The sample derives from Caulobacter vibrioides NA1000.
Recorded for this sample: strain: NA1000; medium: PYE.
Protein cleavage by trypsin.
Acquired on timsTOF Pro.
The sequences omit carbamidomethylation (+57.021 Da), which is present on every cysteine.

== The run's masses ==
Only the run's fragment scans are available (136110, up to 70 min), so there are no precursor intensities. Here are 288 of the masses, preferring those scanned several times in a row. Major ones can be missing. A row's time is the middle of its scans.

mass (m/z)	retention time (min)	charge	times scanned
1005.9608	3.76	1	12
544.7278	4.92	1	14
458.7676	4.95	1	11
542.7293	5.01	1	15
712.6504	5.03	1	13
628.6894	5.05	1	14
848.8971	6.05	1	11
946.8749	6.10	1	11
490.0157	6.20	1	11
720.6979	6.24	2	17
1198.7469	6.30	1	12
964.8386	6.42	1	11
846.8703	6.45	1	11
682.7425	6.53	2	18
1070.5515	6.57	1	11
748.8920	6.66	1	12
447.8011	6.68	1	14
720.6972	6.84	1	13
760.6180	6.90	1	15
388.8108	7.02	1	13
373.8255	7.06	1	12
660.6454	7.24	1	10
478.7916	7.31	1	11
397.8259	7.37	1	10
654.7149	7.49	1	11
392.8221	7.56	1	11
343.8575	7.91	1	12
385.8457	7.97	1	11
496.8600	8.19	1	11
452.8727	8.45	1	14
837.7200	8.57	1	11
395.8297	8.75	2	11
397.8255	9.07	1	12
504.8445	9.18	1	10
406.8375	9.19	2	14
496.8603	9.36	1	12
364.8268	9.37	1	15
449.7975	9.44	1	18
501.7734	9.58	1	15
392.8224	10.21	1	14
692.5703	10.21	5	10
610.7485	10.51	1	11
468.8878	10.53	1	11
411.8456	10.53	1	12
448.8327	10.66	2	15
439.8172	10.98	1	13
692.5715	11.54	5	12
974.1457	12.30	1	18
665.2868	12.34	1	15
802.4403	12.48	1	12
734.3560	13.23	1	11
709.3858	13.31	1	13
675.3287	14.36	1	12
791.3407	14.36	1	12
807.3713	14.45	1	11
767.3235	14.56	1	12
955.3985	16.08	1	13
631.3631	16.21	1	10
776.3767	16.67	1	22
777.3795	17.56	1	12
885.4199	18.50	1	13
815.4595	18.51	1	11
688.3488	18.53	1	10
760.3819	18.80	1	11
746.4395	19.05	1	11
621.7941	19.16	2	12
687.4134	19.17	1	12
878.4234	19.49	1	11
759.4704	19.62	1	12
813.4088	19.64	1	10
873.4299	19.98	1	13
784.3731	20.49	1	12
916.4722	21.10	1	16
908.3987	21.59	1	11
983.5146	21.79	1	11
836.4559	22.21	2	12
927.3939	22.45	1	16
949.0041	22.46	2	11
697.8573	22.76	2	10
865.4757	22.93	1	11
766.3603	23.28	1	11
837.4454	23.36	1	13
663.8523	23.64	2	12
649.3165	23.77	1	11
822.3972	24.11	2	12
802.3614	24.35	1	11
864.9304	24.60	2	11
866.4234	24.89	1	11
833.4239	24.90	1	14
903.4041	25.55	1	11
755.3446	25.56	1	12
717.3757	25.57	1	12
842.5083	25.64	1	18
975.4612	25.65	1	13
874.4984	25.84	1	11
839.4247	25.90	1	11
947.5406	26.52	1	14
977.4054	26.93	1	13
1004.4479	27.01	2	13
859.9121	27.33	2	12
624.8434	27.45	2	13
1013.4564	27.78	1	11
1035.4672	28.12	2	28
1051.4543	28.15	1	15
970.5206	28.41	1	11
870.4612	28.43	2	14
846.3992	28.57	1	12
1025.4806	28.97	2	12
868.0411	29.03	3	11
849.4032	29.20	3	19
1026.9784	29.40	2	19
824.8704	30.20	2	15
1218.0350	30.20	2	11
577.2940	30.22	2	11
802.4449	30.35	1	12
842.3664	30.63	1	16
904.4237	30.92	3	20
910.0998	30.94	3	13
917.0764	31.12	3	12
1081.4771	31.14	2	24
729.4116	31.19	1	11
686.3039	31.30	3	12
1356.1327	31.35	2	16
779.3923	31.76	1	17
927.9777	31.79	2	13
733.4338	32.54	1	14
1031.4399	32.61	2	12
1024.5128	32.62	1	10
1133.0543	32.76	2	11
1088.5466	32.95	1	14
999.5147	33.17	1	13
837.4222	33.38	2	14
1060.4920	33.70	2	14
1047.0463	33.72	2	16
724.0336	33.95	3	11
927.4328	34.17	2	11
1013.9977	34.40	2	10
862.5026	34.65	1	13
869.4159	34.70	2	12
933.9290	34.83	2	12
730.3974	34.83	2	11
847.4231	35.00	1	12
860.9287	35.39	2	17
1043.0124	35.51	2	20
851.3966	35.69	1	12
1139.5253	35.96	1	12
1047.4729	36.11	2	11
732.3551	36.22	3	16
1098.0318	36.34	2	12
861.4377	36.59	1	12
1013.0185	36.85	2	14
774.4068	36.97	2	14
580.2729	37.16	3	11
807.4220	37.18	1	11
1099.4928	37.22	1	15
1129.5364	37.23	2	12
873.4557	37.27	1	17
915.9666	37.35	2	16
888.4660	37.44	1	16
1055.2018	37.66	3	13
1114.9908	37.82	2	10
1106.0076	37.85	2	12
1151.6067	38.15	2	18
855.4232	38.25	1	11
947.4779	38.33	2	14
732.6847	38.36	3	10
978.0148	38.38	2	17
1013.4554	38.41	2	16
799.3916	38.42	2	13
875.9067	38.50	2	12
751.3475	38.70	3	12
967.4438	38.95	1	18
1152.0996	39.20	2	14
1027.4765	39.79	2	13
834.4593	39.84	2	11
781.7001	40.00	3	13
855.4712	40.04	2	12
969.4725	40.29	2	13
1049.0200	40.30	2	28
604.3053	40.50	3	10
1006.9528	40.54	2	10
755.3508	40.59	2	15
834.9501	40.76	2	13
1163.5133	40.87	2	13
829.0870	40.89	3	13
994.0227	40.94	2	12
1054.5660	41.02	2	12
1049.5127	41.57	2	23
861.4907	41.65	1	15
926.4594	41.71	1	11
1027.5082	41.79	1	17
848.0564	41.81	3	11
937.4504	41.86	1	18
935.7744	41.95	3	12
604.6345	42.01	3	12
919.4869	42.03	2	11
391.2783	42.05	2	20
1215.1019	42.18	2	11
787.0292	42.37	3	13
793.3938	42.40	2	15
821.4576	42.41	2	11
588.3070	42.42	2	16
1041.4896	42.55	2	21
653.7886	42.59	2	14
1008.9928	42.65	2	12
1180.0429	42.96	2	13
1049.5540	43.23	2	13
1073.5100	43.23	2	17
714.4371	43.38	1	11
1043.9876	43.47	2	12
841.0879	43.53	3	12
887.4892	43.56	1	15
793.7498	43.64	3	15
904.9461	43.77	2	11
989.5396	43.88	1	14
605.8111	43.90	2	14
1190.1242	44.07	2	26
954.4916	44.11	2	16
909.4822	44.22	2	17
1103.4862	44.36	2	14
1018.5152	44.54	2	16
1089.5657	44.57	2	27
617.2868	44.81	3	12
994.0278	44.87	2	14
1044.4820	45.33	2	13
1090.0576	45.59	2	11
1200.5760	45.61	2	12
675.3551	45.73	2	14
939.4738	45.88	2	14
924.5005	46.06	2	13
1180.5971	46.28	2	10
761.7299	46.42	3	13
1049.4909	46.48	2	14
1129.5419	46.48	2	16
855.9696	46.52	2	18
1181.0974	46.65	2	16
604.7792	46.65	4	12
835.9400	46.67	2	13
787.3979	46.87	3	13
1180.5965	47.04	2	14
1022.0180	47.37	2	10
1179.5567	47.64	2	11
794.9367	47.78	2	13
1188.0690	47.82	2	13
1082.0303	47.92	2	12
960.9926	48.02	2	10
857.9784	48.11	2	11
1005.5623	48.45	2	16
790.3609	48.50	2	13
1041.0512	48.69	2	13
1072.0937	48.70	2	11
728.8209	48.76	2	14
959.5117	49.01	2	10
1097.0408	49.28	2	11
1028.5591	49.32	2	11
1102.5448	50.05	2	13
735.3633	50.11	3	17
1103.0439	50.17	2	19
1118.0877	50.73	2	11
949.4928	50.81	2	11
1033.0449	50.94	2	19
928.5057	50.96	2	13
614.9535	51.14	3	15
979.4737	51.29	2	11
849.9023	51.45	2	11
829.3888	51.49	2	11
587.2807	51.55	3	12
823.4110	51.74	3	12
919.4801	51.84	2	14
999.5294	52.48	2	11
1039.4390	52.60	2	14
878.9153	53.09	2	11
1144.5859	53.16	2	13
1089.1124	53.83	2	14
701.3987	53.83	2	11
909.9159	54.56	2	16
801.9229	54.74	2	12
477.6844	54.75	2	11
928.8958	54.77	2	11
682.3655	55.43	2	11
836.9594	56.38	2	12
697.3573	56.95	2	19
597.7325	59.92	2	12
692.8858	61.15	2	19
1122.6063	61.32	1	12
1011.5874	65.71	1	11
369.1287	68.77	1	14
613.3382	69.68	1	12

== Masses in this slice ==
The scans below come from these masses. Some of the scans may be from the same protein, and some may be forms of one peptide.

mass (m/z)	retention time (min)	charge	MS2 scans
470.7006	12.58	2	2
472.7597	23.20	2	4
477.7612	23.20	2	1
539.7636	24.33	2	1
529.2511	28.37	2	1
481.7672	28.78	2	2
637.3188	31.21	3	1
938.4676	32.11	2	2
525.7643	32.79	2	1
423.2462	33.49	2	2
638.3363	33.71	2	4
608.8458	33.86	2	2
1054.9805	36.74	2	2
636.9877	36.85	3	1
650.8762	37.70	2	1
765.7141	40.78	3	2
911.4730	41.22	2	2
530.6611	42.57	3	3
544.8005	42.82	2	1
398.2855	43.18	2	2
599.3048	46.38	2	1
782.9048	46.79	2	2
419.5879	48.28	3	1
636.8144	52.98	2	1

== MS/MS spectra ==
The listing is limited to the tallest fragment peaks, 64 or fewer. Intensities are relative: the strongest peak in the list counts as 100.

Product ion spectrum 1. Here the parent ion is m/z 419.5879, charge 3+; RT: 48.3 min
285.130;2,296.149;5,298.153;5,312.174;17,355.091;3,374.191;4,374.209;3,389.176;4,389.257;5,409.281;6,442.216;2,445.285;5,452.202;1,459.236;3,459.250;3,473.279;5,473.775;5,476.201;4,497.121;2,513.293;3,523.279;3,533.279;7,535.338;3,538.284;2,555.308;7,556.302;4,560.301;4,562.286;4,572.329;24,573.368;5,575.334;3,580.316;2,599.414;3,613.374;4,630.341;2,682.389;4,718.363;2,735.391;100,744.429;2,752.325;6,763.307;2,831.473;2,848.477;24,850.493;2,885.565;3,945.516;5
Assignments:
- y2, 312.174
- y3, 459.250
- y4, 572.329
- y5, 735.391
- y6, 848.477
- y7, 945.516
- b4, 409.281
- y3-NH3, 442.216
- y4-NH3, 555.308
- y5-NH3, 718.363
- internal PIY, 374.209
First choice: VIVPIYIFHR
Probability correct: 0.99
Could also be: none close
Protein: Zinc-dependent metalloprotease, MMP subfamily 2 (CCNA_03467, A0A0H3CF07)

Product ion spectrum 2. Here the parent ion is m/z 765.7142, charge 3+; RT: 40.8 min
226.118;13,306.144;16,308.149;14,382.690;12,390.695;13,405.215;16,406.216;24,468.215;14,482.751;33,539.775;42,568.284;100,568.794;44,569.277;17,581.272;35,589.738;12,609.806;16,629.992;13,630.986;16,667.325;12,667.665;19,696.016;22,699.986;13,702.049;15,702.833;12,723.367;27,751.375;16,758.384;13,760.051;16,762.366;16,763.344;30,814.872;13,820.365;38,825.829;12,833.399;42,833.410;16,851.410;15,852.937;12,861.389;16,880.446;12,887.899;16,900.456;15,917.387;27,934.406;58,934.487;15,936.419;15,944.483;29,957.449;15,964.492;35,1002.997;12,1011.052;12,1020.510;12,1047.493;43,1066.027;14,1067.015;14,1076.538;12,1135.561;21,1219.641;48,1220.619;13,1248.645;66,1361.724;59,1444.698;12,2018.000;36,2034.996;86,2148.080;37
Assignments:
- y7, 763.344
- y8, 820.365
- y9, 934.406
- y10, 1047.493
- y15++, 758.384
- b7++, 390.695
- b8, 851.410
- b9, 964.492
- b9++, 482.751
- b10++, 539.775
- b11, 1135.561
- b11++, 568.284
- b12, 1248.645
- b13, 1361.724
- b20, 2034.996
- b21, 2148.080
- y9-NH3, 917.387
- b7-H2O, 762.366
- b8-H2O, 833.410
- b21-NH3++, 1066.027
- internal AAY, 306.144
- internal AAYV, 405.215
First choice: HHAAYVTALNGLLNGDDKGSLE
Probability correct: 0.99
Could also be: none close
Protein: Superoxide dismutase (CCNA_03672, A0A0H3CDZ7)

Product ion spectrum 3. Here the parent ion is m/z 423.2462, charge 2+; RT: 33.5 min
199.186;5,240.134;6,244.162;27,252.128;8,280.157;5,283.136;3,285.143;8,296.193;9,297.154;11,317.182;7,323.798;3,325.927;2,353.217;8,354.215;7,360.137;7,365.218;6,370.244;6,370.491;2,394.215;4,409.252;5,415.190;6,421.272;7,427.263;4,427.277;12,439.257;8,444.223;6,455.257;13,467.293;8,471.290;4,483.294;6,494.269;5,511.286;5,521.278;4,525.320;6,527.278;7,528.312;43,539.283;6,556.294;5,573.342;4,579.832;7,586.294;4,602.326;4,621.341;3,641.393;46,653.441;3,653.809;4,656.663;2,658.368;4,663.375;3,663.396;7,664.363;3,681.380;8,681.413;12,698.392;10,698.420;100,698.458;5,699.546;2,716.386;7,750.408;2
Assignments:
- y2, 244.162
- y4, 471.290
- y5, 528.312
- y6, 641.393
- y7, 698.420
- b6, 602.326
- y5-NH3, 511.286
First choice: FGLGNLPK
Probability correct: 0.99
Could also be: none close
Protein: Zinc-dependent metalloprotease, MMP subfamily 2 (CCNA_03467, A0A0H3CF07)

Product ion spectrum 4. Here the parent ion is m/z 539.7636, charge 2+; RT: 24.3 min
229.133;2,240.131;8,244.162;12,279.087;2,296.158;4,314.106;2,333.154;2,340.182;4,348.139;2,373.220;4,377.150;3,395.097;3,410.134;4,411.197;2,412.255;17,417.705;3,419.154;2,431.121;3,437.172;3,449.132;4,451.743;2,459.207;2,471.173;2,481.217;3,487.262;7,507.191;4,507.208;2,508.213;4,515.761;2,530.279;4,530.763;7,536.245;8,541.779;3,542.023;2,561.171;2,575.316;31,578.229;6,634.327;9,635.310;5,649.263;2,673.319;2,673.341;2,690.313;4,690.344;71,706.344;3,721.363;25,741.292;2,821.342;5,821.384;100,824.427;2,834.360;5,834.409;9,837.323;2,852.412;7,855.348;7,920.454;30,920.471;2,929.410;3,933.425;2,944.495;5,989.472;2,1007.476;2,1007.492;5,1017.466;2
Assignments:
- y2, 244.162
- y4, 412.255
- y5, 575.316
- y6, 690.344
- y7, 821.384
- y7++, 411.197
- y8, 920.454
- y9, 1007.492
- y6-NH3, 673.319
- y9-H2O, 989.472
- b3-H2O, 240.131
- b6-H2O, 649.263
- parent-H2O++, 530.763
- internal MDY, 410.134
- internal MDYP, 507.191
First choice: ASVMDYPAPK
Probability correct: 0.99
Could also be: none close
Protein: Zinc-dependent metalloprotease, MMP subfamily 2 (CCNA_03467, A0A0H3CF07)

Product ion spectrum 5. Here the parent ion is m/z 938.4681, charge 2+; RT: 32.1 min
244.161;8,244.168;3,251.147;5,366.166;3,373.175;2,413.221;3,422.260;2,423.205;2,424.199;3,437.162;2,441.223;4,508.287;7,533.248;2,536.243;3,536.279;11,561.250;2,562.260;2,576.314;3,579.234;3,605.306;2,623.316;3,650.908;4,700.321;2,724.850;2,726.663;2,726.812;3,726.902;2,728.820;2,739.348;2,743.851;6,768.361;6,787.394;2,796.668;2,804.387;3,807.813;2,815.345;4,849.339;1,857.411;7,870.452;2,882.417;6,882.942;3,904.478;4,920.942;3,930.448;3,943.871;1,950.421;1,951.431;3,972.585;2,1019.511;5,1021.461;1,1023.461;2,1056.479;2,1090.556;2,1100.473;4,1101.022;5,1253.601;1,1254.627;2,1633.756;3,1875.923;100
Assignments:
- y2, 244.168
- y5, 576.314
- y9, 904.478
- y10, 1019.511
- y11, 1090.556
- y12, 1253.601
- b2, 251.147
- b4, 423.205
- b5, 536.279
- b6, 623.316
- b8, 857.411
- y16-H2O++, 804.387
- b6-H2O, 605.306
- b7-H2O, 768.361
- a5, 508.287
- parent, 1875.923
- internal SYAD, 437.162
First choice: LHDGLSYADTGAVNAFPK
Probability correct: 0.99
Could also be: none close
Protein: Zinc-dependent metalloprotease, MMP subfamily 2 (CCNA_03467, A0A0H3CF07)

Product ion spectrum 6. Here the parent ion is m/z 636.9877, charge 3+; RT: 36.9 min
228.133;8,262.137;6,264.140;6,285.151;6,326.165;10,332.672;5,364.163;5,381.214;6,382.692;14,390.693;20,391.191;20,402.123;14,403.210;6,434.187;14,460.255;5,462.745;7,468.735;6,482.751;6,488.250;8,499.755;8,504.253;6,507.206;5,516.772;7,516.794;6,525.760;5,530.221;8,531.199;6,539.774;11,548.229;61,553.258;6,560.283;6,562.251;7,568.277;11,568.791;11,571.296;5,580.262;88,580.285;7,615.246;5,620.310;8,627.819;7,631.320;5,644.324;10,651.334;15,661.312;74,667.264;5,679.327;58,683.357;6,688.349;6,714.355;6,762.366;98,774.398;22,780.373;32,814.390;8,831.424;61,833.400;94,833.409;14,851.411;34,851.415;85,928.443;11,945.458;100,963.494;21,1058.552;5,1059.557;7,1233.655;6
Compared with scan 2, the neutral mass is about 386.18 Da lighter. The peaks in common include scan 2's b7++, b8, b9++, b10++ and b11++. Shifted by that mass: that scan's y8 to 434.187 (y4 here), y9 to 548.229 (y5 here), y10 to 661.312 (y6 here).
Assignments:
- y2, 262.137
- y4, 434.187
- y5, 548.229
- y6, 661.312
- y7, 774.398
- y8, 831.424
- y9, 945.458
- y10, 1058.552
- b5, 580.262
- b6, 679.327
- b7, 780.373
- b7++, 390.693
- b8, 851.415
- b9++, 482.751
- b10++, 539.774
- b11++, 568.277
- y5-H2O, 530.221
- y5-NH3, 531.199
- y8-NH3, 814.390
- y9-NH3, 928.443
- b5-H2O, 562.251
- b7-H2O, 762.366
- b8-H2O, 833.409
- a6, 651.334
- parent-NH3+++, 631.320
- internal LN, 228.133
- internal NGDD, 402.123
- b7++ M+1, 391.191
First choice: HHAAYVTALNGLLNGDDK
Probability correct: 0.99
Could also be: none close
Protein: Superoxide dismutase (CCNA_03672, A0A0H3CDZ7)

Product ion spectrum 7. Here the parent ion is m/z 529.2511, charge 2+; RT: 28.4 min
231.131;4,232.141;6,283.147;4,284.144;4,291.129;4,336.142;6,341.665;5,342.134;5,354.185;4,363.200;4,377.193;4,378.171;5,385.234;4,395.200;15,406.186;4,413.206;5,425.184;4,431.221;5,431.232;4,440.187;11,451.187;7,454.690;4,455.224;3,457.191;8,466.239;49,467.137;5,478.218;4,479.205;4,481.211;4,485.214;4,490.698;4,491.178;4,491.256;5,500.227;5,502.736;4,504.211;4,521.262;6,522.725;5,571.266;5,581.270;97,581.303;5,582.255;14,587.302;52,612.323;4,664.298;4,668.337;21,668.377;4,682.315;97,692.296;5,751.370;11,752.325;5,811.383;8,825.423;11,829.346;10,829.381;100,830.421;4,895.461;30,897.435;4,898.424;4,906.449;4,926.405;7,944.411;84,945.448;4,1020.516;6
Assignments:
- y2, 232.141
- y3, 395.200
- y4, 466.239
- y5, 581.270
- y6, 682.315
- y6++, 341.665
- y7, 829.381
- y8, 944.411
- y3-H2O, 377.193
- y3-NH3, 378.171
- y6-H2O, 664.298
- y7-H2O, 811.383
- y7-H2O++, 406.186
- y8-H2O, 926.405
First choice: LDFTDAYGR
Probability correct: 0.99
Could also be: none close
Protein: Zinc-dependent metalloprotease, MMP subfamily 2 (CCNA_03467, A0A0H3CF07)

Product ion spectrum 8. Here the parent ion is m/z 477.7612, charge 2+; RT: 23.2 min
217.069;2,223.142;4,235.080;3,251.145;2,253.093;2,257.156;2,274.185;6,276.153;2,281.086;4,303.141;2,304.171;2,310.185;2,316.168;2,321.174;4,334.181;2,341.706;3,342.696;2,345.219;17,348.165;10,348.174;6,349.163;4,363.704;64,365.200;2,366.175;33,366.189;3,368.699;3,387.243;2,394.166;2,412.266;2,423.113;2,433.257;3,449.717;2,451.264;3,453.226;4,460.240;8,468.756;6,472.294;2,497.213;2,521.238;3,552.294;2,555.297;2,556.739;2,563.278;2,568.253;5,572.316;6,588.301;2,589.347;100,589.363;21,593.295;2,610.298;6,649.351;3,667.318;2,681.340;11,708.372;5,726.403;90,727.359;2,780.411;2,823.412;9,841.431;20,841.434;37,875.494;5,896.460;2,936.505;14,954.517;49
Assignments:
- y2, 274.185
- y3, 345.219
- y5, 589.347
- y6, 726.403
- y6++, 363.704
- y7, 841.434
- b3, 366.175
- b5, 610.298
- b6, 681.340
- b7, 780.411
- y2-NH3, 257.156
- y5-NH3, 572.316
- y7-H2O, 823.412
- b3-H2O, 348.165
- parent-H2O++, 468.756
- parent, 954.517
- internal DH, 253.093
- internal LMA, 316.168
- internal HLMA, 453.226
- internal DHLM, 497.213
First choice: LDHLMAVR
Probability correct: 0.98
Could also be: none close
Protein: Zinc-dependent metalloprotease, MMP subfamily 2 (CCNA_03467, A0A0H3CF07)

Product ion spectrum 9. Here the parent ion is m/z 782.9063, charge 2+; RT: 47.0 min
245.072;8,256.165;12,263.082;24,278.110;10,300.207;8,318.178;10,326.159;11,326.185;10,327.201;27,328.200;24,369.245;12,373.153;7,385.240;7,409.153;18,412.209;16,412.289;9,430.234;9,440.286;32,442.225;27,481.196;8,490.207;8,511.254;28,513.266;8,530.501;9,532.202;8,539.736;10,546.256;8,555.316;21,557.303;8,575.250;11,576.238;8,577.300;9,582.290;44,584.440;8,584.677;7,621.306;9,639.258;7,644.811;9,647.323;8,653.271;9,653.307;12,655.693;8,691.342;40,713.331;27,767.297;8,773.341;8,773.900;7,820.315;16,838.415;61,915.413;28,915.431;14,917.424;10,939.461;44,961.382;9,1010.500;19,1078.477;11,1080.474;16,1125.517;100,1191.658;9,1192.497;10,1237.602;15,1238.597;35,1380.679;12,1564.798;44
Assignments:
- y5, 577.300
- y7, 691.342
- y8, 838.415
- y9, 939.461
- y10, 1010.500
- y11, 1125.517
- y12, 1238.597
- y14, 1380.679
- b3, 256.165
- b4, 327.201
- b5, 440.286
- b6, 555.316
- a5, 412.289
- parent-H2O++, 773.900
- parent, 1564.798
First choice: LAAAIDATFGGMDALK
Probability correct: 0.99
Could also be: none close
Protein: Superoxide dismutase (CCNA_03672, A0A0H3CDZ7)

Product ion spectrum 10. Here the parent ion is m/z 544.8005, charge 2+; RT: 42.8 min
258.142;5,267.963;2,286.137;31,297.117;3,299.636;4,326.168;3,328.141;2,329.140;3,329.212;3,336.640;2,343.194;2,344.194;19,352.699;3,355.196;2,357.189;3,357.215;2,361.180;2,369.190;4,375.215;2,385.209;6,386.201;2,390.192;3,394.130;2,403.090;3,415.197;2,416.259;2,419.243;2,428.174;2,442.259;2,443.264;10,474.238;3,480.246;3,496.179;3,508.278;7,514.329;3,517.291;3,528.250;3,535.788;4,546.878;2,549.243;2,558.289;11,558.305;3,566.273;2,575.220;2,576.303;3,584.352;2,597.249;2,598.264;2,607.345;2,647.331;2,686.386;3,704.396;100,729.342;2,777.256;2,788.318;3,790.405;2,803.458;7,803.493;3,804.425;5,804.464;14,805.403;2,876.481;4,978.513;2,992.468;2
Assignments:
- y4, 508.278
- y5, 607.345
- y6, 704.396
- y6++, 352.699
- y7, 803.458
- b3, 286.137
- b4, 385.209
- y3-H2O, 343.194
- y6-H2O, 686.386
- y6-NH3++, 344.194
- a3, 258.142
- a4, 357.215
- parent-H2O++, 535.788
- internal VPVF, 443.264
- internal PVFVD, 558.289
First choice: DGLVPVFVDK
Probability correct: 0.90
Could also be: none close
Protein: Zinc-dependent metalloprotease, MMP subfamily 2 (CCNA_03467, A0A0H3CF07)

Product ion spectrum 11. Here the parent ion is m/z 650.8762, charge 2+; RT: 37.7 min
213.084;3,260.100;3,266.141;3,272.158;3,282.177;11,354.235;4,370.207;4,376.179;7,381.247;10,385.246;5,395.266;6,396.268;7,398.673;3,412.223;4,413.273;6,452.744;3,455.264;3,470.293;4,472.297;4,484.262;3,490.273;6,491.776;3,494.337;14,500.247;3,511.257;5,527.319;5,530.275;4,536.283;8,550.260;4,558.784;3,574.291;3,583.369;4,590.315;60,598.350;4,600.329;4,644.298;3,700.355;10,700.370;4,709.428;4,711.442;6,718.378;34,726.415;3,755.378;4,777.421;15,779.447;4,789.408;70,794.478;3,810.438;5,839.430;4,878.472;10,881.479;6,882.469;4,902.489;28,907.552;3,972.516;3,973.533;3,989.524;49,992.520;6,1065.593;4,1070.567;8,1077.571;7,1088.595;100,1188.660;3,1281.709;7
Assignments:
- y3, 376.179
- y5, 590.315
- y6, 718.378
- y7, 789.408
- y8, 902.489
- y9, 989.524
- y10, 1088.595
- b7, 711.442
- y6-H2O, 700.370
- y10-H2O, 1070.567
- y10-NH3++, 536.283
- b4-H2O, 381.247
- b5-H2O, 494.337
- b8-H2O, 794.478
- b9-H2O, 907.552
First choice: LVVSLAQTLNDK
Probability correct: 0.99
Could also be: none close
Protein: Zinc-dependent metalloprotease, MMP subfamily 2 (CCNA_03467, A0A0H3CF07)

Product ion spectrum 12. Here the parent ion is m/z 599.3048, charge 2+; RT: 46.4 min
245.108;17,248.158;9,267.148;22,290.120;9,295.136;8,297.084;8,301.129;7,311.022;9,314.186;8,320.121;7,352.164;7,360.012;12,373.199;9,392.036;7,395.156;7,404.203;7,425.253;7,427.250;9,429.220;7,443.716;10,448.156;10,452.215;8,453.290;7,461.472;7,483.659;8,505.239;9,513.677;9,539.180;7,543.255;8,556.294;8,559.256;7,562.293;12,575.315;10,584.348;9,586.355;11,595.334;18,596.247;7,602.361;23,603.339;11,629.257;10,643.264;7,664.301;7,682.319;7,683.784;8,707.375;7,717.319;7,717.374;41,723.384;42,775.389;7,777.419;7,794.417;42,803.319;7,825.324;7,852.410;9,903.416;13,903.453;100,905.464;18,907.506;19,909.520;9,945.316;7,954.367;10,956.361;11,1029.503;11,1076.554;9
Assignments:
- y2, 248.158
- y7, 717.374
- y8, 903.453
- b4, 596.247
- y8-NH3++, 443.716
- a2, 267.148
First choice: FFWDGLSPTK
Probability correct: 0.55
Could also be: none close
Protein: Superoxide dismutase (CCNA_03672, A0A0H3CDZ7), if the peptide is right

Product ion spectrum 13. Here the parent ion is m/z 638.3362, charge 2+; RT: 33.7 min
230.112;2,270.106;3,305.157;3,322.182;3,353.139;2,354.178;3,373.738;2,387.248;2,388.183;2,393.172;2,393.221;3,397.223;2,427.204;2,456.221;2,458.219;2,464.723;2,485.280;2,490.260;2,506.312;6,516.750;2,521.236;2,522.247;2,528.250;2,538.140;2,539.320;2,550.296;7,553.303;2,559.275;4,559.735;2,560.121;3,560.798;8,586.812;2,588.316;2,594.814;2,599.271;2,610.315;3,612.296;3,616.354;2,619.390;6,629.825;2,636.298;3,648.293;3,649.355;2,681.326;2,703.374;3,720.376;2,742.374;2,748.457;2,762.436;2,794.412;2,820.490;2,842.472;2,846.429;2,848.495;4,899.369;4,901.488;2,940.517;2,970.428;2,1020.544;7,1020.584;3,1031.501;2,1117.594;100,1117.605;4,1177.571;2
Assignments:
- y2, 322.182
- y3, 393.221
- y4, 506.312
- y5, 619.390
- y7, 848.495
- y9, 1020.544
- y10, 1117.605
- y11++, 594.814
- y2-NH3, 305.157
- y10-H2O++, 550.296
- parent-NH3++, 629.825
First choice: SAPGDTQIIAFR
Probability correct: 0.99
Could also be: none close
Protein: Zinc-dependent metalloprotease, MMP subfamily 2 (CCNA_03467, A0A0H3CF07)

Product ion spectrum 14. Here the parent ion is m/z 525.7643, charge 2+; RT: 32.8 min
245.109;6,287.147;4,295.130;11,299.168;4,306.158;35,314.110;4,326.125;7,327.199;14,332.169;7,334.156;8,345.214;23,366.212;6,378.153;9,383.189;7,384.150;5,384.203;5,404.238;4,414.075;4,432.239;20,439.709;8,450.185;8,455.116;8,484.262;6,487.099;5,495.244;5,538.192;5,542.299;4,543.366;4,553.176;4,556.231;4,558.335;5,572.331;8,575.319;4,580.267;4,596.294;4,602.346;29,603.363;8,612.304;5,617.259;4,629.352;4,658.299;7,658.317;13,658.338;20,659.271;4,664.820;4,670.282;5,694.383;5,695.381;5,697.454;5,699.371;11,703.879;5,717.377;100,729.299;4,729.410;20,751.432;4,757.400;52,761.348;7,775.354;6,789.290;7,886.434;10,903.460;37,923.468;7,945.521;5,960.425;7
Assignments:
- y3, 345.214
- y4, 432.239
- y6, 602.346
- y7, 717.377
- y8, 903.460
- b2, 334.156
- y3-H2O, 327.199
- y7-H2O, 699.371
- y8-NH3, 886.434
- a2, 306.158
First choice: FWDGLSPTK
Probability correct: 0.99
Could also be: none close
Protein: Superoxide dismutase (CCNA_03672, A0A0H3CDZ7)

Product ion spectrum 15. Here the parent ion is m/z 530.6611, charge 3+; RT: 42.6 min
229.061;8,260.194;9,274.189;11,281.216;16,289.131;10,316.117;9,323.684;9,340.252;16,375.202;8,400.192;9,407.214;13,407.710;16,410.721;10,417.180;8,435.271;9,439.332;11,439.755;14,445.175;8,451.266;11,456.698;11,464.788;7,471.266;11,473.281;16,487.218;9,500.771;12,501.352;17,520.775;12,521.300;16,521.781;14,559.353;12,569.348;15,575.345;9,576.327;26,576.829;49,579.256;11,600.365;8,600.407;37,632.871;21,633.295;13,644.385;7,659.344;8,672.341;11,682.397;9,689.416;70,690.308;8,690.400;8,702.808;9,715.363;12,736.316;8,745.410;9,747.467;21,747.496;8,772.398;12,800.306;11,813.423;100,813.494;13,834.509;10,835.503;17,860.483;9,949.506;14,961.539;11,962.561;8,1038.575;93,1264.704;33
Assignments:
- y5, 473.281
- y7, 659.344
- y9, 813.423
- y9++, 407.214
- y10++, 471.266
- y11, 1038.575
- y12++, 576.327
- y13++, 632.871
- y14++, 689.416
- b4, 439.332
- b11++, 559.353
- internal PKPGA, 451.266
First choice: VLLLLPKPGADGIAGR
Probability correct: 0.99
Could also be: none close
Protein: Zinc-dependent metalloprotease, MMP subfamily 2 (CCNA_03467, A0A0H3CF07)

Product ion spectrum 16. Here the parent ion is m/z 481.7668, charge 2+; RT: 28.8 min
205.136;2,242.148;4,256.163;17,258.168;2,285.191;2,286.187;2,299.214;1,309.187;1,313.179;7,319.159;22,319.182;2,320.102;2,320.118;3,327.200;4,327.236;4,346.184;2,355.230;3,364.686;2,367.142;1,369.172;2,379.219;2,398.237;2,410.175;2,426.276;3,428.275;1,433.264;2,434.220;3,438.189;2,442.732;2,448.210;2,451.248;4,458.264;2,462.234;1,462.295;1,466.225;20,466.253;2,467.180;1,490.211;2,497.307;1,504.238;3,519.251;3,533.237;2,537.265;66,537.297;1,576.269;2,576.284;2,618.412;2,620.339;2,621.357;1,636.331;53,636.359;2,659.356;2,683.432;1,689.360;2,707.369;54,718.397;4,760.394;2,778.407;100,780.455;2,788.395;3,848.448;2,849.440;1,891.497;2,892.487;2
Assignments:
- y3, 319.159
- y4, 466.225
- y5, 537.265
- y6, 636.331
- y7, 707.369
- y8, 778.407
- y9, 891.497
- b3, 256.163
- b4, 327.200
- b5, 426.276
- b6, 497.307
- y4-H2O, 448.210
- y5-H2O, 519.251
- y7-H2O, 689.360
- y8-H2O, 760.394
- b4-H2O, 309.187
- internal AAV, 242.148
- internal LAAV, 355.230
First choice: ALAAVAFDGK
Probability correct: 0.99
Could also be: none close
Protein: Zinc-dependent metalloprotease, MMP subfamily 2 (CCNA_03467, A0A0H3CF07)

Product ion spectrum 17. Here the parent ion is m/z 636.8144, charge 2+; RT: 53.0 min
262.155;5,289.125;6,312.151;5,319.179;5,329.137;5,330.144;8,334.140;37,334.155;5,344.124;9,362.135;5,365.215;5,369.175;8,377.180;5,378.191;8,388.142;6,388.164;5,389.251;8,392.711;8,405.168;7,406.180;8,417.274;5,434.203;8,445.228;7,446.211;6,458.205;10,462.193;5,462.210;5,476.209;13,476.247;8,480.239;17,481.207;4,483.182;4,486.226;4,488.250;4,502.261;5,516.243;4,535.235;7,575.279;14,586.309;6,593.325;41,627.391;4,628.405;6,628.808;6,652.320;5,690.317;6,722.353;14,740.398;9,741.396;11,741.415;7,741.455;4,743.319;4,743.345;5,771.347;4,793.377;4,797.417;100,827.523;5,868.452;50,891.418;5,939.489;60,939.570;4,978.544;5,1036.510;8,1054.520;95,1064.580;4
Assignments:
- y3, 365.215
- y4, 480.239
- y5, 593.325
- y6, 740.398
- y7, 797.417
- y8, 868.452
- y9, 939.489
- y10, 1054.520
- b3, 334.140
- b4, 405.168
- b5, 476.209
- b8, 793.377
- y10-H2O, 1036.510
- b5-H2O, 458.205
- a4, 377.180
First choice: AFDAAGFIDAFK
Probability correct: 0.99
Could also be: none close
Protein: Zinc-dependent metalloprotease, MMP subfamily 2 (CCNA_03467, A0A0H3CF07)

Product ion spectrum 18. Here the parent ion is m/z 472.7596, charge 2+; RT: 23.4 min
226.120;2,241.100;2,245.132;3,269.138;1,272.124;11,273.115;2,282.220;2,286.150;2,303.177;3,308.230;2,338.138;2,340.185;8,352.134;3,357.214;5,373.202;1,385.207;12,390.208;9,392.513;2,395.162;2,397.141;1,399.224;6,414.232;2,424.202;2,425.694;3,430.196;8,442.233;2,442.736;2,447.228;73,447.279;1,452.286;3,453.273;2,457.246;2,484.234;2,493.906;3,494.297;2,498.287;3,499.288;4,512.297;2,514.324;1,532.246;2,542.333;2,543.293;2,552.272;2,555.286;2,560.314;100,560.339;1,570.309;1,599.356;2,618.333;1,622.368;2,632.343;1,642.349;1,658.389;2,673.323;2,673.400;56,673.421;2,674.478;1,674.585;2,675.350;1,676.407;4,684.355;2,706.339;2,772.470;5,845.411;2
Assignments:
- y2, 303.177
- y3, 390.208
- y4, 447.228
- y5, 560.314
- y6, 673.400
- y7, 772.470
- b3, 272.124
- b4, 385.207
- b5, 498.287
- b7, 642.349
- y2-NH3, 286.150
- y5-NH3, 543.293
- a4, 357.214
First choice: GDVLLGSQR
Probability correct: 0.99
Could also be: none close
Protein: Zinc-dependent metalloprotease, MMP subfamily 2 (CCNA_03467, A0A0H3CF07)

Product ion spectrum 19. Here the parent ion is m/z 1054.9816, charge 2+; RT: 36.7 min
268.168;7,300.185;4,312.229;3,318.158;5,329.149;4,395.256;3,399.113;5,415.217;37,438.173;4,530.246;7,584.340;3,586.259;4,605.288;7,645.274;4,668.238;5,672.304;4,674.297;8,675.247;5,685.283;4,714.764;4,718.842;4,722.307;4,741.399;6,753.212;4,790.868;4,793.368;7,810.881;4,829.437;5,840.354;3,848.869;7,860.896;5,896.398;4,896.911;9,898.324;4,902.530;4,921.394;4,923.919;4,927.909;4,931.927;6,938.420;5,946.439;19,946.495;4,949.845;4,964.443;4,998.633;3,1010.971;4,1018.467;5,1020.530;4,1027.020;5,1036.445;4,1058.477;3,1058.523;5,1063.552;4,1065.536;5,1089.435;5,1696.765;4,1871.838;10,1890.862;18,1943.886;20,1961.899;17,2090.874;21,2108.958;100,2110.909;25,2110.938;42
Assignments:
- y4, 415.217
- y5, 530.246
- y7, 674.297
- y10, 1089.435
- b18++, 896.398
- b19, 1890.862
- b20, 1961.899
- b20-H2O, 1943.886
- parent, 2108.958
- internal PLG, 268.168
First choice: SADTAHPLGAVWDNGSDPVAE
Probability correct: 0.55
Could also be: none close
Protein: Zinc-dependent metalloprotease, MMP subfamily 2 (CCNA_03467, A0A0H3CF07), if the peptide is right

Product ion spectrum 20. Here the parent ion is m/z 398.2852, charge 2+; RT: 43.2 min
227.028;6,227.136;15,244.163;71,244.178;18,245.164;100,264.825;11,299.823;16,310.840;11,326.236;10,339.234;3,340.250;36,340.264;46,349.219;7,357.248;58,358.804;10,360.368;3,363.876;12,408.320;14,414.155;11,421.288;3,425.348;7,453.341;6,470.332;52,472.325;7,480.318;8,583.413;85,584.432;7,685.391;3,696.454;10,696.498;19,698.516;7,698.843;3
Assignments:
- y2, 244.163
- y3, 357.248
- y4, 470.332
- y5, 583.413
- y6, 696.498
- y2-NH3, 227.136
- internal LLLL, 453.341
First choice: VLLLLPK
Probability correct: 0.99
Could also be: none close
Protein: Zinc-dependent metalloprotease, MMP subfamily 2 (CCNA_03467, A0A0H3CF07)

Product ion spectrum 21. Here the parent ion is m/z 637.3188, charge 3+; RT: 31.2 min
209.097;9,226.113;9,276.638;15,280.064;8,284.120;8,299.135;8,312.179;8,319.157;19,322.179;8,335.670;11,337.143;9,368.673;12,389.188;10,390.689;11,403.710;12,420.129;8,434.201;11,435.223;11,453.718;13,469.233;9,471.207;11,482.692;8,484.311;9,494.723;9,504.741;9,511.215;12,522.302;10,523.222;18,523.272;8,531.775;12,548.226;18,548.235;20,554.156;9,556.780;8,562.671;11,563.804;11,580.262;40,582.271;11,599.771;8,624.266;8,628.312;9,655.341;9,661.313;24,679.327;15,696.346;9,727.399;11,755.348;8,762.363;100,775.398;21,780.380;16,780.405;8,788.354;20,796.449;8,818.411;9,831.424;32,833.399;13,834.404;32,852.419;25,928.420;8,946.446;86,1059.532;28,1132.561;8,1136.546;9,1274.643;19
Against scan 6, the neutral mass is about 0.99 Da heavier. The peaks in common include that scan's b5, b6, b7, b7++, y5, y6 and y8. Shifted by that mass: that scan's y9 to 946.446, y10 to 1059.532.
Assignments:
- y5, 548.235
- y6, 661.313
- y8, 831.424
- y9, 946.446
- y10, 1059.532
- y16++, 818.411
- b5, 580.262
- b6, 679.327
- b7, 780.380
- b7++, 390.689
- b11, 1136.546
- y9-H2O, 928.420
- y11-H2O++, 556.780
- b7-H2O, 762.363
- b8-H2O, 833.399
- internal AYVT, 435.223
First choice: HHAAYVTALN(deam)GLLNGDDK
Probability correct: 0.99
Could also be: none close
Protein: Superoxide dismutase (CCNA_03672, A0A0H3CDZ7)

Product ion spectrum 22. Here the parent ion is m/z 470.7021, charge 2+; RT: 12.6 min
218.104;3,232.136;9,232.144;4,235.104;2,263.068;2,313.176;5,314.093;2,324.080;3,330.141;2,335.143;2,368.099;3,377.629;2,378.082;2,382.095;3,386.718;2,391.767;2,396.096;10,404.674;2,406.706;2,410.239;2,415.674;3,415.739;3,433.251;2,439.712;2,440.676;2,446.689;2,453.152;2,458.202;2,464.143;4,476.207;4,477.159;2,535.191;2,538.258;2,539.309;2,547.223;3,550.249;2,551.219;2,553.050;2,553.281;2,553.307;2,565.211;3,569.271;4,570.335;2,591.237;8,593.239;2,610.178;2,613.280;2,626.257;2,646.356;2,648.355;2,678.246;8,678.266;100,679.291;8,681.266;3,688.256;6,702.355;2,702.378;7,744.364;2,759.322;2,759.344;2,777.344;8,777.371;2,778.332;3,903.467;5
Assignments:
- y2, 232.144
- y4, 476.207
- y5, 591.237
- y6, 678.266
- y7, 777.344
- y3-NH3, 330.141
- y4-H2O, 458.202
- y7-H2O, 759.322
First choice: YVSDEDGR
Probability correct: 0.99
Could also be: none close
Protein: Zinc-dependent metalloprotease, MMP subfamily 2 (CCNA_03467, A0A0H3CF07)

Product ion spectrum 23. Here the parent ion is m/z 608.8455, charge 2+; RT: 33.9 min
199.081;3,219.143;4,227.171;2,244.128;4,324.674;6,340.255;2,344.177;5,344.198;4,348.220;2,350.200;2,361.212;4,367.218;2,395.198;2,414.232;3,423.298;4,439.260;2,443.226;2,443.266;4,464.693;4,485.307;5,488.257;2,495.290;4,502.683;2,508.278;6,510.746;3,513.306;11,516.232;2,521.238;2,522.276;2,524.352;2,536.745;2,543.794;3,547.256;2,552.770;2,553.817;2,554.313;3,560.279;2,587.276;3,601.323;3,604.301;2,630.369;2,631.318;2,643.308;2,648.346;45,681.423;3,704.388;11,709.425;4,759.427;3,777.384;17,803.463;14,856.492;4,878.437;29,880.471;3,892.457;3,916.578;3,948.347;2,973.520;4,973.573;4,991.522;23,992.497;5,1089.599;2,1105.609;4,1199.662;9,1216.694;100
Against scan 10, the neutral mass is about 128.09 Da heavier. Recurring here: scan 10's y4, y6 and y7. Moved by the same mass: scan 10's b3 to 414.232 (b4 here), b4 to 513.306 (b5 here).
Assignments:
- y3, 361.212
- y4, 508.278
- y6, 704.388
- y7, 803.463
- y9, 973.573
- b2, 244.128
- b4, 414.232
- b5, 513.306
- b7, 709.425
- b8, 856.492
- y3-NH3, 344.177
- b5-H2O, 495.290
- a5, 485.307
- parent, 1216.694
First choice: KDGLVPVFVDK
Probability correct: 0.99
Could also be: none close
Protein: Zinc-dependent metalloprotease, MMP subfamily 2 (CCNA_03467, A0A0H3CF07)

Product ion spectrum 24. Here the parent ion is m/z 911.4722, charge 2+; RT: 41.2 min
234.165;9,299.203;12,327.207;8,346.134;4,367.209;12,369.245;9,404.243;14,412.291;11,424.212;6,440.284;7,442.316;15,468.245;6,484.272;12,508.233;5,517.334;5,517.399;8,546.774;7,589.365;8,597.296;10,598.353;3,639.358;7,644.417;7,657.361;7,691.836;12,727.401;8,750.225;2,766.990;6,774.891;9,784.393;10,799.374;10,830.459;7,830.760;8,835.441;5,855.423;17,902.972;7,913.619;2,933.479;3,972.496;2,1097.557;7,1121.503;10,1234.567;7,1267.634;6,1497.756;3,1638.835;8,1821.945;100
Against scan 9, the neutral mass is about 257.13 Da heavier. Shared peaks include that scan's b4 and b5. Shifted by that mass: scan 9's y10 to 1267.634 (y12 here).
Assignments:
- y3, 404.243
- y4, 517.334
- y12, 1267.634
- y13++, 691.836
- b4, 327.207
- b5, 440.284
- b8, 727.401
- b13, 1234.567
- y15-H2O++, 774.891
- a5, 412.291
- parent-NH3++, 902.972
- parent, 1821.945
First choice: LAAAIDATFGGMDALKEK
Probability correct: 0.80
Could also be: none close
Protein: Superoxide dismutase (CCNA_03672, A0A0H3CDZ7), if the peptide is right

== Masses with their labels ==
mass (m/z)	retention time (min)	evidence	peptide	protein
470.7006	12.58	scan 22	YVSDEDGR	Zinc-dependent metalloprotease, MMP subfamily 2 (A0A0H3CF07)
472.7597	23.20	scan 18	GDVLLGSQR	Zinc-dependent metalloprotease, MMP subfamily 2 (A0A0H3CF07)
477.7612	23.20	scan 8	LDHLMAVR	Zinc-dependent metalloprotease, MMP subfamily 2 (A0A0H3CF07)
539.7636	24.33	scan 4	ASVMDYPAPK	Zinc-dependent metalloprotease, MMP subfamily 2 (A0A0H3CF07)
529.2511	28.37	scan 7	LDFTDAYGR	Zinc-dependent metalloprotease, MMP subfamily 2 (A0A0H3CF07)
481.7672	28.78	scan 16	ALAAVAFDGK	Zinc-dependent metalloprotease, MMP subfamily 2 (A0A0H3CF07)
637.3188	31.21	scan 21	HHAAYVTALN(deam)GLLNGDDK	Superoxide dismutase (A0A0H3CDZ7)
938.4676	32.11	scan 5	LHDGLSYADTGAVNAFPK	Zinc-dependent metalloprotease, MMP subfamily 2 (A0A0H3CF07)
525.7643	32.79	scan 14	FWDGLSPTK	Superoxide dismutase (A0A0H3CDZ7)
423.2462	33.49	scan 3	FGLGNLPK	Zinc-dependent metalloprotease, MMP subfamily 2 (A0A0H3CF07)
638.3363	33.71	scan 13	SAPGDTQIIAFR	Zinc-dependent metalloprotease, MMP subfamily 2 (A0A0H3CF07)
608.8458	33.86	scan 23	KDGLVPVFVDK	Zinc-dependent metalloprotease, MMP subfamily 2 (A0A0H3CF07)
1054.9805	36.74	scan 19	SADTAHPLGAVWDNGSDPVAE (uncertain)	Zinc-dependent metalloprotease, MMP subfamily 2 (A0A0H3CF07), if the peptide is right
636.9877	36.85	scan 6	HHAAYVTALNGLLNGDDK	Superoxide dismutase (A0A0H3CDZ7)
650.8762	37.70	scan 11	LVVSLAQTLNDK	Zinc-dependent metalloprotease, MMP subfamily 2 (A0A0H3CF07)
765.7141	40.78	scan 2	HHAAYVTALNGLLNGDDKGSLE	Superoxide dismutase (A0A0H3CDZ7)
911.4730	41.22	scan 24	LAAAIDATFGGMDALKEK (uncertain)	Superoxide dismutase (A0A0H3CDZ7), if the peptide is right
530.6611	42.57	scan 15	VLLLLPKPGADGIAGR	Zinc-dependent metalloprotease, MMP subfamily 2 (A0A0H3CF07)
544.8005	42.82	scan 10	DGLVPVFVDK	Zinc-dependent metalloprotease, MMP subfamily 2 (A0A0H3CF07)
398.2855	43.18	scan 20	VLLLLPK	Zinc-dependent metalloprotease, MMP subfamily 2 (A0A0H3CF07)
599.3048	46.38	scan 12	FFWDGLSPTK (uncertain)	Superoxide dismutase (A0A0H3CDZ7), if the peptide is right
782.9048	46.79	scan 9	LAAAIDATFGGMDALK	Superoxide dismutase (A0A0H3CDZ7)
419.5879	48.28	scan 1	VIVPIYIFHR	Zinc-dependent metalloprotease, MMP subfamily 2 (A0A0H3CF07)
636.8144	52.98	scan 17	AFDAAGFIDAFK	Zinc-dependent metalloprotease, MMP subfamily 2 (A0A0H3CF07)

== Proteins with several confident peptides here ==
- Scans 1, 3, 4, 5, 7, 8, 10, 11, 13, 15, 16, 17, 18, 20, 22 and 23: 16 peptides of Zinc-dependent metalloprotease, MMP subfamily 2 (CCNA_03467, A0A0H3CF07). These scans cover residues 46-56, 61-76, 97-108, 188-205, 329-340, 385-393, 453-462, 470-478, 519-526, 548-555, 562-569, 579-588, 718-727 and 743-754 of its 834 residues. Scan 19 may belong here too.
- Scans 2, 6, 9, 14 and 21: 4 peptides of Superoxide dismutase (CCNA_03672, A0A0H3CDZ7). These scans cover residues 31-52, 76-84 and 91-106 of its 206 residues. Scans 12 and 24 may belong here too.